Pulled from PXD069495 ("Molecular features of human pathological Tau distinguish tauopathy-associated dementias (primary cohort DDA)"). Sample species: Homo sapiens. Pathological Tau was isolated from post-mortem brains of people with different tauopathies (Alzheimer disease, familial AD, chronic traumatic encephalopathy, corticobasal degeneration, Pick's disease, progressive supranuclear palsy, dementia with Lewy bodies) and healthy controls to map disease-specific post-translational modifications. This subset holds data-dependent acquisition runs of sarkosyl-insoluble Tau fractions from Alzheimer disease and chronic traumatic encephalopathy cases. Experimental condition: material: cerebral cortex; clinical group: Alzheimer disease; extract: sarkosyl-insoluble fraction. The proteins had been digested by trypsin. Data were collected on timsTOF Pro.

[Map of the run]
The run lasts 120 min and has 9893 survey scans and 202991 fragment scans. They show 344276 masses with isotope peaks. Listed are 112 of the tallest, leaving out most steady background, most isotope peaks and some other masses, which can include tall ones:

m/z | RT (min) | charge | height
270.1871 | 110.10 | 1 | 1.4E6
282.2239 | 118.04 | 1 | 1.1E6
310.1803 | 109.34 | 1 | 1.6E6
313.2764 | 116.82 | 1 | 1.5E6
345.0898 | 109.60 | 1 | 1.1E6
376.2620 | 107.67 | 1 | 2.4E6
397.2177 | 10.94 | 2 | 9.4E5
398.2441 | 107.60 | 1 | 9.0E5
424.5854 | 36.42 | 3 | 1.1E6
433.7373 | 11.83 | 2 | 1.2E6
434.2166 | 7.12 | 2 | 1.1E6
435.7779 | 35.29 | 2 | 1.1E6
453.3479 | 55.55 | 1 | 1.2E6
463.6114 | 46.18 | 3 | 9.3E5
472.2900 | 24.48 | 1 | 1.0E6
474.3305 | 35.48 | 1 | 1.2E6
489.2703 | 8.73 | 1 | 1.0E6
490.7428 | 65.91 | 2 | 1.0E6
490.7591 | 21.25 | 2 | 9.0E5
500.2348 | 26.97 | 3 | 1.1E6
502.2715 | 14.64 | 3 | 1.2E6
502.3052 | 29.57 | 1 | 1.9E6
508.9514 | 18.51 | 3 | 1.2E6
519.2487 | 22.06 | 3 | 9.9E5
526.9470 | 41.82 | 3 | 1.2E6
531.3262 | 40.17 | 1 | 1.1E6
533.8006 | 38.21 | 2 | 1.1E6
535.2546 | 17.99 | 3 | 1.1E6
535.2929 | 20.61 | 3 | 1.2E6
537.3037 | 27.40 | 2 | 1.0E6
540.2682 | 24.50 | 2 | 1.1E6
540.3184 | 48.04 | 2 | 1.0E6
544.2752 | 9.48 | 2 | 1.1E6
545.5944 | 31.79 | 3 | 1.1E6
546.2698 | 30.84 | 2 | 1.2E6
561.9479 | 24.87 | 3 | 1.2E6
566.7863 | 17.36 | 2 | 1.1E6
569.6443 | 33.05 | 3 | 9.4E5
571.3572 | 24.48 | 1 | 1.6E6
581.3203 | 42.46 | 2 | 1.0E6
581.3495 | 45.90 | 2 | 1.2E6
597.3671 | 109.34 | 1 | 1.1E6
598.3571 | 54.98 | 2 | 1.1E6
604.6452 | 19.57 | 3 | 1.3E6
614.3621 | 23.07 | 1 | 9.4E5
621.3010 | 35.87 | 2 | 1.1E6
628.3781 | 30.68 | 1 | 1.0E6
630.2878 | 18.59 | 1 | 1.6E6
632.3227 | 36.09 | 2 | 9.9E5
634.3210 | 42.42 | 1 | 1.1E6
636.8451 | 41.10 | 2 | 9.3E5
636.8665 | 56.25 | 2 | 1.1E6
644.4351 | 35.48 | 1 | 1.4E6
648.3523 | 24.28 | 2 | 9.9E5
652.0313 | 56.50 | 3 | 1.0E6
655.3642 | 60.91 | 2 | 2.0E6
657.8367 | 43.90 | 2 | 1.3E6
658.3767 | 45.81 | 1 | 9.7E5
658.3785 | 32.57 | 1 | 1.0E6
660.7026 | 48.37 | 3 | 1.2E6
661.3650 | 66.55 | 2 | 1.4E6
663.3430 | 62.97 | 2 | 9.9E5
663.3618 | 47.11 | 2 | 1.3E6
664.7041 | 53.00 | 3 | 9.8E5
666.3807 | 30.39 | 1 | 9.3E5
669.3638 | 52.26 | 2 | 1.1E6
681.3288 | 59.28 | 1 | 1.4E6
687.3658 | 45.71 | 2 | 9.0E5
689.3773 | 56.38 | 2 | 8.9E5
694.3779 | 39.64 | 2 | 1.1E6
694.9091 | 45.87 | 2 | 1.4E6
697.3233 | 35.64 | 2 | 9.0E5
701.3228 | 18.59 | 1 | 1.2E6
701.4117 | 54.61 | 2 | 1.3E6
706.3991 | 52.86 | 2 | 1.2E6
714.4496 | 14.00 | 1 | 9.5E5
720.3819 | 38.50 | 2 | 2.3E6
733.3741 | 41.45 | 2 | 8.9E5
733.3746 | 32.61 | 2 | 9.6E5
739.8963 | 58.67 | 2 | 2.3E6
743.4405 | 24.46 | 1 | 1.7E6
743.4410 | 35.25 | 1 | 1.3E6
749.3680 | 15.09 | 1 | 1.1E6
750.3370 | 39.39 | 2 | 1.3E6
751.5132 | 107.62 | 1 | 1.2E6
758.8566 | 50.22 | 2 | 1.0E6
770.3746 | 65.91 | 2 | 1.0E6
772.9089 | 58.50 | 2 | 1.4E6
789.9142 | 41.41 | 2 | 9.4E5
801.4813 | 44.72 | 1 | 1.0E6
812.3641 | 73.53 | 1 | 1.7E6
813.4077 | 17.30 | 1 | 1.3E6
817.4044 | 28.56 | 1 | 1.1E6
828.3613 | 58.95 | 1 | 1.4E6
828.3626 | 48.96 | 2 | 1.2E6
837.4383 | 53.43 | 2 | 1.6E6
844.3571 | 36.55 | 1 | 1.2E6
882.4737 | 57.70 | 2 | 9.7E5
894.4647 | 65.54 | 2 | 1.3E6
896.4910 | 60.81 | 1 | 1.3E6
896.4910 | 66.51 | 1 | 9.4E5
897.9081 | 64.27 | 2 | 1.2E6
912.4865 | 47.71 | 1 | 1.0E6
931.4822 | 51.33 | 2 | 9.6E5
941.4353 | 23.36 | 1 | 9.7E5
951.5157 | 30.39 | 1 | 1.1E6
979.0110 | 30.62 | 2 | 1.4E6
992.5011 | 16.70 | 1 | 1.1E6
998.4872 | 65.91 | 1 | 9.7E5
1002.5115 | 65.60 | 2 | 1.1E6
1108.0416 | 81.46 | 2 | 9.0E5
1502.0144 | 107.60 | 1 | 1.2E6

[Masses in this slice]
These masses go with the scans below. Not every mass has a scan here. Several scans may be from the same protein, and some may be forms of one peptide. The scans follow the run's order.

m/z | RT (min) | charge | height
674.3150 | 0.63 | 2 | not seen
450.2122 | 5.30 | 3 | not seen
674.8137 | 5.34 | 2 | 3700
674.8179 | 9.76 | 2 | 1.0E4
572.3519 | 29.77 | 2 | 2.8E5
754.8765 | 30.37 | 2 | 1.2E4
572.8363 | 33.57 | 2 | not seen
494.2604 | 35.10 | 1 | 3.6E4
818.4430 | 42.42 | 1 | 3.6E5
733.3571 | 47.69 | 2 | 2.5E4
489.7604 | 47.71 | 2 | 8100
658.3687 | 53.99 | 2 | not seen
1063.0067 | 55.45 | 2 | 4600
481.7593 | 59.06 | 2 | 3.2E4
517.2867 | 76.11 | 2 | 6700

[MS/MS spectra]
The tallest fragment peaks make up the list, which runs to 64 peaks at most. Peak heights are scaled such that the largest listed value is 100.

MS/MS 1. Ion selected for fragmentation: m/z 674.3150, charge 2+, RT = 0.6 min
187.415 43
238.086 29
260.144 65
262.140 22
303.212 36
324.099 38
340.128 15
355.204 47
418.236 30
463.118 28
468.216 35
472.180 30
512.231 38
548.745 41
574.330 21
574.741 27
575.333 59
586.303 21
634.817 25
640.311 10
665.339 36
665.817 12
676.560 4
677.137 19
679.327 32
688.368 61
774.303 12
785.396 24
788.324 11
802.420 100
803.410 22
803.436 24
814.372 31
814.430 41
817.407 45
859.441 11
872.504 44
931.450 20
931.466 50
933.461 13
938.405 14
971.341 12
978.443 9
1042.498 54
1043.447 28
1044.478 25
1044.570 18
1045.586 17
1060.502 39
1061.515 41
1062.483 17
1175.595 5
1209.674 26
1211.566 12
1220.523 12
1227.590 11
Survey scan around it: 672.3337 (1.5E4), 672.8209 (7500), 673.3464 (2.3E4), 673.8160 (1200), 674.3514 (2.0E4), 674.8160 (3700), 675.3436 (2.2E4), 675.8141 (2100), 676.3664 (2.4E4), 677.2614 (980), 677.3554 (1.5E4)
Marked peaks:
* 303.212 = y2
* 418.236 = y3
* 574.330 = y5
* 688.368 = y6
* 802.420 = y7
* 931.466 = y8
* 1060.502 = y9
* 774.303 = b6
* 785.396 = y7-NH3
* 1042.498 = y9-H2O
* 260.144 = a2
* 665.817 = parent-NH3²⁺
* 1061.515 = y9 isotope
Peptide: C[Propionamide]LEENNGVDKR
Est. probability: 0.45
Alternatives: C[Propionamide]IEENNGVDKR (confidence 0.45)
The I/L forms fit the peaks equally well.
Protein: Excitatory amino acid transporter 1 (SLC1A3, P43003) (or a close relative)

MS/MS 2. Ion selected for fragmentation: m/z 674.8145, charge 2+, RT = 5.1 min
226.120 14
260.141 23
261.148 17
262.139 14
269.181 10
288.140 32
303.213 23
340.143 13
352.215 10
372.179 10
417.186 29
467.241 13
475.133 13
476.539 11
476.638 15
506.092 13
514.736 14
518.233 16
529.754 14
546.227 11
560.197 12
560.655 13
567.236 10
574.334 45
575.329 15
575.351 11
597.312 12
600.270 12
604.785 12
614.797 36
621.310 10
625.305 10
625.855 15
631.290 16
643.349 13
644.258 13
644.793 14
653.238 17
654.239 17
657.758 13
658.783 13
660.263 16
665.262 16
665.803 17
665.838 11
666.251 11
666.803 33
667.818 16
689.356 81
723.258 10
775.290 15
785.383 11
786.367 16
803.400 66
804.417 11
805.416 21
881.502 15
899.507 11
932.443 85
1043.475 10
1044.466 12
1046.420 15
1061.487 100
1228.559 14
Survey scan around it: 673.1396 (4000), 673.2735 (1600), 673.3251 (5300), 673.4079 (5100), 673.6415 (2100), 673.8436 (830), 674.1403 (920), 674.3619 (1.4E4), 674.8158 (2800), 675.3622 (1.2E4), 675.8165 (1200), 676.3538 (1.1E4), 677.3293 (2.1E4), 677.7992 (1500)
Marked peaks:
* 303.213 = y2
* 574.334 = y5
* 689.356 = y6
* 803.400 = y7
* 932.443 = y8
* 1061.487 = y9
* 288.140 = b2
* 417.186 = b3
* 546.227 = b4
* 660.263 = b5
* 775.290 = b6
* 1046.420 = b9
* 785.383 = y7-H2O
* 786.367 = y7-NH3
* 1043.475 = y9-H2O
* 1044.466 = y9-NH3
* 260.141 = a2
* 665.803 = parent-H2O²⁺
* 372.179 = internal LEE
Peptide: C[Propionamide]LEENN[Deamidated]GVDKR
Est. probability: 0.70
Alternatives: C[Propionamide]IEENN[Deamidated]GVDKR (confidence 0.30)
The I/L forms fit the peaks equally well.
Protein: Excitatory amino acid transporter 1 (SLC1A3, P43003) (or a close relative)

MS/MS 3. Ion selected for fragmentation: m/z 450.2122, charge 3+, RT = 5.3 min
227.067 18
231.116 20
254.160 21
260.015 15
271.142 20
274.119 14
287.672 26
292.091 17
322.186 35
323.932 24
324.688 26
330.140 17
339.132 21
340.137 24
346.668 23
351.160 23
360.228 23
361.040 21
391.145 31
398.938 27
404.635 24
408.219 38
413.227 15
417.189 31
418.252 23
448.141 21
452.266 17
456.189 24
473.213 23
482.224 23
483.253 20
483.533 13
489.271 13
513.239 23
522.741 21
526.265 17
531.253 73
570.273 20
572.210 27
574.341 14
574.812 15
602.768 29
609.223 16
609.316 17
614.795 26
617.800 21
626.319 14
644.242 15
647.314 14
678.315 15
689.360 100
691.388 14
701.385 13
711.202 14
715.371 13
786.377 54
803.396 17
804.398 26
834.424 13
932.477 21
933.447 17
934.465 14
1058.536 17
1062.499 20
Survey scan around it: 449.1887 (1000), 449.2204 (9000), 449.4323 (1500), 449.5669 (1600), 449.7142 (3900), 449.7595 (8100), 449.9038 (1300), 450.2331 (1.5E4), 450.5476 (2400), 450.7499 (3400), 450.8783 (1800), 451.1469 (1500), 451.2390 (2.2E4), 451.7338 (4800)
Marked peaks:
* 418.252 = y3
* 574.341 = y5
* 287.672 = y5²⁺
* 689.360 = y6
* 803.396 = y7
* 531.253 = y9²⁺
* 417.189 = b3
* 786.377 = y7-NH3
* 522.741 = y9-NH3²⁺
Peptide: C[Propionamide]LEENN[Deamidated]GVDKR
Est. probability: 0.35
Alternatives: C[Propionamide]IEENN[Deamidated]GVDKR (confidence 0.15)
The I/L forms fit the peaks equally well.
Protein: Excitatory amino acid transporter 1 (SLC1A3, P43003) (or a close relative), if the peptide is right

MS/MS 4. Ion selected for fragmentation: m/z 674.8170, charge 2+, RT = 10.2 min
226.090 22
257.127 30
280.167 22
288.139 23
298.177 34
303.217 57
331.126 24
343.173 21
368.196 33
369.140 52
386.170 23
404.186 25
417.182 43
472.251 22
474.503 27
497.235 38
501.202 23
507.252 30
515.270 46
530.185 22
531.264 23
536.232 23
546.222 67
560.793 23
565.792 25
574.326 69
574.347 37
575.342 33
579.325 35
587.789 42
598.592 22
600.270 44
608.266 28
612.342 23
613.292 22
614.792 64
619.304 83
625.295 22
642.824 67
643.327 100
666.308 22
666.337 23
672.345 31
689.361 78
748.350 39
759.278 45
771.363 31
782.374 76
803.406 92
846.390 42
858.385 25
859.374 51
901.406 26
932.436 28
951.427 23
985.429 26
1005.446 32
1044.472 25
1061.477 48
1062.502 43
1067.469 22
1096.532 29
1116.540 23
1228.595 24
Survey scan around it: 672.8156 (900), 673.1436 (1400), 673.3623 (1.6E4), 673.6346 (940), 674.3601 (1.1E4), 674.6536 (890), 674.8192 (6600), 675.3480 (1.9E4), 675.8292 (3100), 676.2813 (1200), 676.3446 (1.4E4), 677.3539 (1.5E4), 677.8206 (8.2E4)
Marked peaks:
* 303.217 = y2
* 574.326 = y5
* 689.361 = y6
* 803.406 = y7
* 932.436 = y8
* 1061.477 = y9
* 587.789 = y10²⁺
* 288.139 = b2
* 417.182 = b3
* 546.222 = b4
* 1044.472 = y9-NH3
* 666.308 = parent-NH3²⁺
* 386.170 = internal NN[Deamidated]GV
Peptide: C[Propionamide]LEENN[Deamidated]GVDKR
Est. probability: 0.70
Alternatives: C[Propionamide]IEENN[Deamidated]GVDKR (confidence 0.30)
The I/L forms fit the peaks equally well.
Protein: Excitatory amino acid transporter 1 (SLC1A3, P43003) (or a close relative)

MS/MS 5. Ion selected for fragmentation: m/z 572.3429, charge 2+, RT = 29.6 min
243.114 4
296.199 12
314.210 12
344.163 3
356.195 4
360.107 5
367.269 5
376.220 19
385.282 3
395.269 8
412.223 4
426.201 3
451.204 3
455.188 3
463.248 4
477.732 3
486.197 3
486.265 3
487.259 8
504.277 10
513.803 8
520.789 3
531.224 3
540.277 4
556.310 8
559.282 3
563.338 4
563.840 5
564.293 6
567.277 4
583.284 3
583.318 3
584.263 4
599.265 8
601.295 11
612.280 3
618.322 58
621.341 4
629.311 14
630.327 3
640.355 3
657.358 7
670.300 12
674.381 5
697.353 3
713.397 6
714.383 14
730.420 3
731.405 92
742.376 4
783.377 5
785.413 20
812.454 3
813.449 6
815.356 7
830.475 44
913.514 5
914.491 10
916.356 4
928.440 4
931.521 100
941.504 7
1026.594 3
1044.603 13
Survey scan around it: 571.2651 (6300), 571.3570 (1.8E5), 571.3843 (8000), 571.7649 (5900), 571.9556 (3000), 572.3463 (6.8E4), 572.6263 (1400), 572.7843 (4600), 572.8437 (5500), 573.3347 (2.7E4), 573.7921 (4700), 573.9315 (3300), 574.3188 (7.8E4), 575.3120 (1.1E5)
Marked peaks:
* 376.220 = y3
* 504.277 = y4
* 618.322 = y5
* 731.405 = y6
* 830.475 = y7
* 931.521 = y8
* 1044.603 = y9
* 314.210 = b3
* 486.265 = y4-H2O
* 601.295 = y5-NH3
* 713.397 = y6-H2O
* 714.383 = y6-NH3
* 813.449 = y7-NH3
* 913.514 = y8-H2O
* 914.491 = y8-NH3
* 1026.594 = y9-H2O
* 513.803 = y9-H2O²⁺
* 296.199 = b3-H2O
* 395.269 = b4-H2O
* 563.338 = parent-H2O²⁺
* 356.195 = internal INQ
* 563.840 = parent-H2O²⁺ isotope
Peptide: VLTVINQTQK
Est. probability: 0.99
Alternatives: none
Protein: Large ribosomal subunit protein uL29 (RPL35, P42766)

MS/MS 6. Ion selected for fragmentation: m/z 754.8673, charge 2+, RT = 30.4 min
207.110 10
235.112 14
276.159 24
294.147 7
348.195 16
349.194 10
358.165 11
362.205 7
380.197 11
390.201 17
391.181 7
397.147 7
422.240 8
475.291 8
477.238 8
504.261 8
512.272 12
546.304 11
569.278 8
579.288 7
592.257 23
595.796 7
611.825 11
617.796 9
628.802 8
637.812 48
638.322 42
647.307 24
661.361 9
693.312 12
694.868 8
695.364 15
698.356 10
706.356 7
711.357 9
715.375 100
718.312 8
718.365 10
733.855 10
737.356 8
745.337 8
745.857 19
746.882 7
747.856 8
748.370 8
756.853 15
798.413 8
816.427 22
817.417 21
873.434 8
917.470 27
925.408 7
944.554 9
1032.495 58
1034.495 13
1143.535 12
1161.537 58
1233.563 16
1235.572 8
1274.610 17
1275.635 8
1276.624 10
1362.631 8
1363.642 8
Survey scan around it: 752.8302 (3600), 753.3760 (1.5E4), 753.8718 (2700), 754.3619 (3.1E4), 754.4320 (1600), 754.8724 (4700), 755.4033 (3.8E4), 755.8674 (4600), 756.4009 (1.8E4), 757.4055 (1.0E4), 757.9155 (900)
Marked peaks:
* 276.159 = y2
* 391.181 = y3
* 715.375 = y6
* 816.427 = y7
* 917.470 = y8
* 1032.495 = y9
* 1161.537 = y10
* 1274.610 = y11
* 637.812 = y11²⁺
* 711.357 = y12²⁺
* 235.112 = b2
* 348.195 = b3
* 477.238 = b4
* 592.257 = b5
* 693.312 = b6
* 1233.563 = b11
* 1362.631 = b12
* 698.356 = y6-NH3
* 798.413 = y7-H2O
* 1143.535 = y10-H2O
* 628.802 = y11-H2O²⁺
* 207.110 = a2
* 745.857 = parent-H2O²⁺
* 390.201 = internal FLE
* 1363.642 = b12 isotope
Peptide: SFLEDTTPARDEK
Est. probability: 0.99
Alternatives: none
Protein: Rab-like protein 6 (RABL6, Q3YEC7)

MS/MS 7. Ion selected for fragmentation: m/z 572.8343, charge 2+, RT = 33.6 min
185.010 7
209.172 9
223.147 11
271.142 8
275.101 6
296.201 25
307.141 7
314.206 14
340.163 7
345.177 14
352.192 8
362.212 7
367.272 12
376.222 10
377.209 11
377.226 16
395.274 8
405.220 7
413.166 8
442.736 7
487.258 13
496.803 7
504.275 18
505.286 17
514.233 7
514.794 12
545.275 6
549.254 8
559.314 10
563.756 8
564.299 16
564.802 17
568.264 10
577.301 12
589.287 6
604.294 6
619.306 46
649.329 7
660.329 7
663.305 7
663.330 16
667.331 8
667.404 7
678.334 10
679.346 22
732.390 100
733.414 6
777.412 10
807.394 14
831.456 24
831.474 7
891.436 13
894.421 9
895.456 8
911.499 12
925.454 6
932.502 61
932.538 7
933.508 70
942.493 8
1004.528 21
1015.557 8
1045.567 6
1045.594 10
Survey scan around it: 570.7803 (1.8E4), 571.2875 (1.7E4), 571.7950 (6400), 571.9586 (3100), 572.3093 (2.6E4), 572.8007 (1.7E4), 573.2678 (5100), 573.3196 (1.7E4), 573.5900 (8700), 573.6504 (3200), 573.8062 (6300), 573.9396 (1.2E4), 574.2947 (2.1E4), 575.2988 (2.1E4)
Compared with scan 5, this peptide measures about 0.98 Da heavier. Shared peaks include scan 5's b3, y3 and y4. Moved by the same mass: that scan's y5 to 619.306, y6 to 732.390, y7 to 831.456, y8 to 932.502, y9 to 1045.594.
Marked peaks:
* 376.222 = y3
* 504.275 = y4
* 619.306 = y5
* 732.390 = y6
* 831.456 = y7
* 932.502 = y8
* 1045.594 = y9
* 314.206 = b3
* 487.258 = y4-NH3
* 514.794 = y9-NH3²⁺
* 296.201 = b3-H2O
* 933.508 = y8 isotope
Peptide: VLTVIN[Deamidated]QTQK
Est. probability: 0.95
Alternatives: none
Protein: Large ribosomal subunit protein uL29 (RPL35, P42766)

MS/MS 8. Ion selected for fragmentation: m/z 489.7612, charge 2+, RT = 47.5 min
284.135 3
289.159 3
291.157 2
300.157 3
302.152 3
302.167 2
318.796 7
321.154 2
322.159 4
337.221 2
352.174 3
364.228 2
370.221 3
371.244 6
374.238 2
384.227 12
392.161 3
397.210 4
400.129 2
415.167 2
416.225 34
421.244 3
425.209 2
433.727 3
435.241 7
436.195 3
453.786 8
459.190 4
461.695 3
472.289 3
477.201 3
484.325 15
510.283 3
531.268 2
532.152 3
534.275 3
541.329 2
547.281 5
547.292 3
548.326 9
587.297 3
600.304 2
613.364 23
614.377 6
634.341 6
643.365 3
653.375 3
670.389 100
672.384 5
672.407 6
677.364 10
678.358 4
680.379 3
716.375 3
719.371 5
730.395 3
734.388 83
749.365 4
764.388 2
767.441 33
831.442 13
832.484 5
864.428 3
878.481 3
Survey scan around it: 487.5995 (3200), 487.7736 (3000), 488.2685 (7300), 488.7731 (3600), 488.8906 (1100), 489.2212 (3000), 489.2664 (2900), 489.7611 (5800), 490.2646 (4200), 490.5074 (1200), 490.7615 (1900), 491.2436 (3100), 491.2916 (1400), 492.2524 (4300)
Marked peaks:
* 322.159 = y2
* 435.241 = y3
* 548.326 = y4
* 677.364 = y5
* 734.388 = y6
* 831.442 = y7
* 416.225 = y7²⁺
* 302.152 = b3
* 371.244 = y3-CH4SO
* 484.325 = y4-CH4SO
* 670.389 = y6-CH4SO
* 716.375 = y6-H2O
* 767.441 = y7-CH4SO
* 384.227 = y7-CH4SO²⁺
* 300.157 = internal GEL
* 397.210 = internal PGEL
Peptide: FPGELLM[Oxidation]R
Est. probability: 0.98
Alternatives: none
Protein: Excitatory amino acid transporter 1 (SLC1A3, P43003) (or a close relative)

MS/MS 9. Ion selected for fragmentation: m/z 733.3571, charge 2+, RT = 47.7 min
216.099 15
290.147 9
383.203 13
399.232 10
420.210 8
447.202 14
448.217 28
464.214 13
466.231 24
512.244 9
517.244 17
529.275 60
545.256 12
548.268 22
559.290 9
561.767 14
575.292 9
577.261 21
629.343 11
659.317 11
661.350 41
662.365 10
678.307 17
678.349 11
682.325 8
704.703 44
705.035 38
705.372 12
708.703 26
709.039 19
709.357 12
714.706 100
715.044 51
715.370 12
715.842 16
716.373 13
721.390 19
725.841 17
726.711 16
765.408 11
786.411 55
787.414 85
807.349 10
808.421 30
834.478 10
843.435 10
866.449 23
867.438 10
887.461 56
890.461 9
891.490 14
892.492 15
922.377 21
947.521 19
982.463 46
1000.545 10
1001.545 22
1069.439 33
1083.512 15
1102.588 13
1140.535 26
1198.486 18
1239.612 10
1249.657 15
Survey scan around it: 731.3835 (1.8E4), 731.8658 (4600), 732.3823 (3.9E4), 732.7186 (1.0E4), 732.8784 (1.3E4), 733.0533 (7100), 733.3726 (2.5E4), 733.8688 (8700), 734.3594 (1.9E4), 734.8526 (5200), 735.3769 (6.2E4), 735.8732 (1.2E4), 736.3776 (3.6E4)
Marked peaks:
* 420.210 = y4
* 548.268 = y5
* 661.350 = y6
* 808.421 = y7
* 982.463 = y8
* 1083.512 = y9
* 1140.535 = y10
* 1239.612 = y11
* 561.767 = y10-H2O²⁺
* 466.231 = b5-H2O
Peptide: EPVGTC[Propionamide]FLQDGTK
Est. probability: 0.99
Alternatives: none
Protein: Integrin alpha-V (ITGAV, P06756)
Likely also present: SQFTITPGSEQIR [z=2] - b2 216.099, b4 464.214, b6 678.349, y7 786.411, y8 887.461, y9 1000.545

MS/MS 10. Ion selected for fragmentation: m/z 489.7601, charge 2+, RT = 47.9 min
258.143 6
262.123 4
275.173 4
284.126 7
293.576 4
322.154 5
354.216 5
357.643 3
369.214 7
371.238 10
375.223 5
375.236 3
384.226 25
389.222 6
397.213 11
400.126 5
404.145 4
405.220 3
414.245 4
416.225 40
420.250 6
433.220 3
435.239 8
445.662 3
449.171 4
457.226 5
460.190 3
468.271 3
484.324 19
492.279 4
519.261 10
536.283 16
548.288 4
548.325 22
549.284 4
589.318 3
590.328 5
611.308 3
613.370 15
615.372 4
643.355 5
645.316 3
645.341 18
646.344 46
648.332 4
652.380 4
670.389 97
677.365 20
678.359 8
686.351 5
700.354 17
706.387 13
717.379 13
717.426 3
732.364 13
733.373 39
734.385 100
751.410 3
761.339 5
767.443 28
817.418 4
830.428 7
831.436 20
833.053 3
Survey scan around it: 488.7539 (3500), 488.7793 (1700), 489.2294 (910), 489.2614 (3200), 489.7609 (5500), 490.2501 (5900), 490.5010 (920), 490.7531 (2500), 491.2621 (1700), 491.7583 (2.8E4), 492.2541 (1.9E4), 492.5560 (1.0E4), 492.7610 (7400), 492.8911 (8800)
The same precursor as scan 8 and at about the same time. Recurring here: scan 8's y2, y3, y4, y5, y6, y7 and y7²⁺.
Marked peaks:
* 322.154 = y2
* 435.239 = y3
* 548.325 = y4
* 677.365 = y5
* 734.385 = y6
* 831.436 = y7
* 416.225 = y7²⁺
* 371.238 = y3-CH4SO
* 484.324 = y4-CH4SO
* 613.370 = y5-CH4SO
* 670.389 = y6-CH4SO
* 767.443 = y7-CH4SO
* 384.226 = y7-CH4SO²⁺
* 284.126 = internal PGE
Peptide: FPGELLM[Oxidation]R
Est. probability: 0.98
Alternatives: none
Protein: Excitatory amino acid transporter 1 (SLC1A3, P43003) (or a close relative)

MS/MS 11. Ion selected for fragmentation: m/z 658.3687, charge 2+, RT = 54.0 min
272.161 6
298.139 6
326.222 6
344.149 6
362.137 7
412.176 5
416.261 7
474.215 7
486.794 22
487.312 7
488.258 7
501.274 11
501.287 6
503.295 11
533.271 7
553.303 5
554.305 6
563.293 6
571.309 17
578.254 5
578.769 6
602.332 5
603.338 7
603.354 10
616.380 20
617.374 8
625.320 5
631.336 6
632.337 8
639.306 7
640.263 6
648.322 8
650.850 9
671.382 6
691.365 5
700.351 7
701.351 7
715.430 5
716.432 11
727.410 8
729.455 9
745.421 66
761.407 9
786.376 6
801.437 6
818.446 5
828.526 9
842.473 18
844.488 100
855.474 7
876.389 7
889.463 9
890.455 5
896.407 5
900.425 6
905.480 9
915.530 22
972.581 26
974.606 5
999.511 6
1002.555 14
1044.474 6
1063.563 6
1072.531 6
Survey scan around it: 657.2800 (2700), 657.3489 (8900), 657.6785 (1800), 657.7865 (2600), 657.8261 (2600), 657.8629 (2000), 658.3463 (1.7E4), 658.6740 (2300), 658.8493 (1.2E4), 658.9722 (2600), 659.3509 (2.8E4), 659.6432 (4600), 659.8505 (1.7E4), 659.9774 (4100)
Marked peaks:
* 416.261 = y3
* 503.295 = y4
* 616.380 = y5
* 745.421 = y6
* 844.488 = y7
* 972.581 = y8
* 486.794 = y8²⁺
* 344.149 = b3
* 571.309 = b5
* 700.351 = b6
* 727.410 = y6-H2O
* 553.303 = b5-H2O
Peptide: DDLKVELSQLR
Est. probability: 0.99
Alternatives: none
Protein: Large ribosomal subunit protein uL29 (RPL35, P42766)

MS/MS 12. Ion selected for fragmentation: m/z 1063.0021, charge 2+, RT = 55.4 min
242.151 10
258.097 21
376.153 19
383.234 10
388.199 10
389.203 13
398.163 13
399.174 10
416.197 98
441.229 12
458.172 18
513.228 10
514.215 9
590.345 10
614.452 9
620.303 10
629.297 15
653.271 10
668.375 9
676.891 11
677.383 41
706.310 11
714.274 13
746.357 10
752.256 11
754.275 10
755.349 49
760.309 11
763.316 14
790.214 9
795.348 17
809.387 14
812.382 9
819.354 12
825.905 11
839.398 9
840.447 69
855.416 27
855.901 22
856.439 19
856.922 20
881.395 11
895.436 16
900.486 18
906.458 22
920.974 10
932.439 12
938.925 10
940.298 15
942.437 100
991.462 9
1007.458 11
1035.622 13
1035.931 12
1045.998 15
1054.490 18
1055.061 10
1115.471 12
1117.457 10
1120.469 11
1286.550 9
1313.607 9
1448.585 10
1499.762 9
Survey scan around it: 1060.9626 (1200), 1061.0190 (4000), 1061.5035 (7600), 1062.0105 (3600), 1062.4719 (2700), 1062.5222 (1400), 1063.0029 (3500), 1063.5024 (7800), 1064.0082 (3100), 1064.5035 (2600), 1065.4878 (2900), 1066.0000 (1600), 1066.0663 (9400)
Marked peaks:
* 590.345 = y6
* 677.383 = y7
* 840.447 = y8
* 855.416 = y16²⁺
* 942.437 = y17²⁺
* 242.151 = b2
* 416.197 = b3
* 755.349 = b6
* 812.382 = b7
* 1115.471 = b9
* 399.174 = b3-NH3
* 795.348 = b7-NH3
* 388.199 = a3
* 1054.490 = parent-NH3²⁺
Peptide: IQC[Propionamide]PNQGC[Propionamide]EAVYSSVSGLK
Est. probability: 0.90
Alternatives: none
Protein: Zinc finger protein 512 (ZNF512, Q96ME7)

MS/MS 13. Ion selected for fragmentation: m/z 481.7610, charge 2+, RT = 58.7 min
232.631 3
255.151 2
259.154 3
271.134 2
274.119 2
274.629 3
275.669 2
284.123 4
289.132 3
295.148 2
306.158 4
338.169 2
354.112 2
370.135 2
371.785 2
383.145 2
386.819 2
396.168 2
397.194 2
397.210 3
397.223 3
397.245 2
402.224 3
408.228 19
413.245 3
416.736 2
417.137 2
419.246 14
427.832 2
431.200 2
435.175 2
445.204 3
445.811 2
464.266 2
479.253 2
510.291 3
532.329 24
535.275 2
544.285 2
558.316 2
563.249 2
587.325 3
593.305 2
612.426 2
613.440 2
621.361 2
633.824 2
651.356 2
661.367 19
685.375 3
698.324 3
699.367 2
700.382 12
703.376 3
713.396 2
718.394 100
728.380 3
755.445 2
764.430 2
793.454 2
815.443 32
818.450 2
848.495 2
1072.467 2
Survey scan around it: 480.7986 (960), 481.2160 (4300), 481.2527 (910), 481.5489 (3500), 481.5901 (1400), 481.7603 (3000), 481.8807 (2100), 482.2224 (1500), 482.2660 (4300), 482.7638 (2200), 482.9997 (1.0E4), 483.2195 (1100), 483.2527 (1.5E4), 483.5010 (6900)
Relative to scan 10, the neutral mass is about 16.00 Da lighter. Moved by the same mass: scan 10's y2 to 306.158, y3 to 419.246, y4 to 532.329, y5 to 661.367, y6 to 718.394.
Marked peaks:
* 306.158 = y2
* 419.246 = y3
* 532.329 = y4
* 661.367 = y5
* 718.394 = y6
* 815.443 = y7
* 408.228 = y7²⁺
* 431.200 = b4
* 544.285 = b5
* 289.132 = y2-NH3
* 402.224 = y3-NH3
* 700.382 = y6-H2O
* 284.123 = internal PGE
* 397.210 = internal PGEL
* 510.291 = internal PGELL
Peptide: FPGELLMR
Est. probability: 0.98
Alternatives: none
Protein: Excitatory amino acid transporter 1 (SLC1A3, P43003) (or a close relative)

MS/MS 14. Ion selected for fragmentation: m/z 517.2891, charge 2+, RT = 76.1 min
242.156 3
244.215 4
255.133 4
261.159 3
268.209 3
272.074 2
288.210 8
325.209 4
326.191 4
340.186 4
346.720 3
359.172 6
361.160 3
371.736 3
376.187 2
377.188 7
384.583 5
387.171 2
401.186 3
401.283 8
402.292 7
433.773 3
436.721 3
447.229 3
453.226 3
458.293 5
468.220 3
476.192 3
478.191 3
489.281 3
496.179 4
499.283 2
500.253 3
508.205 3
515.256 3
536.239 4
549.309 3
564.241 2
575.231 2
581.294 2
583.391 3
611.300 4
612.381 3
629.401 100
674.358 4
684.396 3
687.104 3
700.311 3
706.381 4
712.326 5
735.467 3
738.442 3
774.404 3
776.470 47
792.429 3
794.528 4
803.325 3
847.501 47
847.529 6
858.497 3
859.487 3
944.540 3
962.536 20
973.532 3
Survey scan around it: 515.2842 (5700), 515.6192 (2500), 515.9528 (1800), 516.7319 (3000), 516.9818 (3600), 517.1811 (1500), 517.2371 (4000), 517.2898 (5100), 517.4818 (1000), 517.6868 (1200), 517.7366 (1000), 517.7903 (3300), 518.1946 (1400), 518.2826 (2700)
Marked peaks:
* 629.401 = y5
* 776.470 = y6
* 847.501 = y7
* 962.536 = y8
* 612.381 = y5-NH3
* 387.171 = b4-H2O
* 500.253 = b5-H2O
* 261.159 = internal FL
* 376.187 = internal FLD
Peptide: ADAFLDLIR
Est. probability: 0.99
Alternatives: none
Protein: Excitatory amino acid transporter 1 (SLC1A3, P43003)

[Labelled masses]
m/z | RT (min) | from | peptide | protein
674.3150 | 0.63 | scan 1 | C[Propionamide]LEENNGVDKR (I or L uncertain) | SLC1A3 (or a close relative)
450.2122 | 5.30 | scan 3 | C[Propionamide]LEENN[Deamidated]GVDKR (only a guess) | SLC1A3 (or a close relative), if the peptide is right
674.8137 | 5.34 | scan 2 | C[Propionamide]LEENN[Deamidated]GVDKR (I or L uncertain) | SLC1A3 (or a close relative)
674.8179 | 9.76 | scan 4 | C[Propionamide]LEENN[Deamidated]GVDKR (I or L uncertain) | SLC1A3 (or a close relative)
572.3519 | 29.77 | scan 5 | VLTVINQTQK | RPL35
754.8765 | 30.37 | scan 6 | SFLEDTTPARDEK | RABL6
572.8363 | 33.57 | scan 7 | VLTVIN[Deamidated]QTQK | RPL35
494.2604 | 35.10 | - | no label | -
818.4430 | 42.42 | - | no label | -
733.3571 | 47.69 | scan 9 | EPVGTC[Propionamide]FLQDGTK | ITGAV
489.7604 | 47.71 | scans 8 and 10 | FPGELLM[Oxidation]R | SLC1A3 (or a close relative)
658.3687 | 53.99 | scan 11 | DDLKVELSQLR | RPL35
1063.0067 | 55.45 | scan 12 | IQC[Propionamide]PNQGC[Propionamide]EAVYSSVSGLK | ZNF512
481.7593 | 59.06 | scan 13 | FPGELLMR | SLC1A3 (or a close relative)
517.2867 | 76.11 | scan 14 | ADAFLDLIR | SLC1A3

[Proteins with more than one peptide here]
- Scans 1, 2, 4, 8, 10, 13 and 14: 3 peptides of Excitatory amino acid transporter 1 (SLC1A3, P43003). These scans cover residues 83-90, 167-175 and 375-385 of its 542 residues. 2 of the peptides could also come from a close relative. Scan 3 may belong here too.
- Scans 5, 7 and 11: 2 peptides of Large ribosomal subunit protein uL29 (RPL35, P42766). These scans cover residues 22-32 and 57-66 of its 123 residues.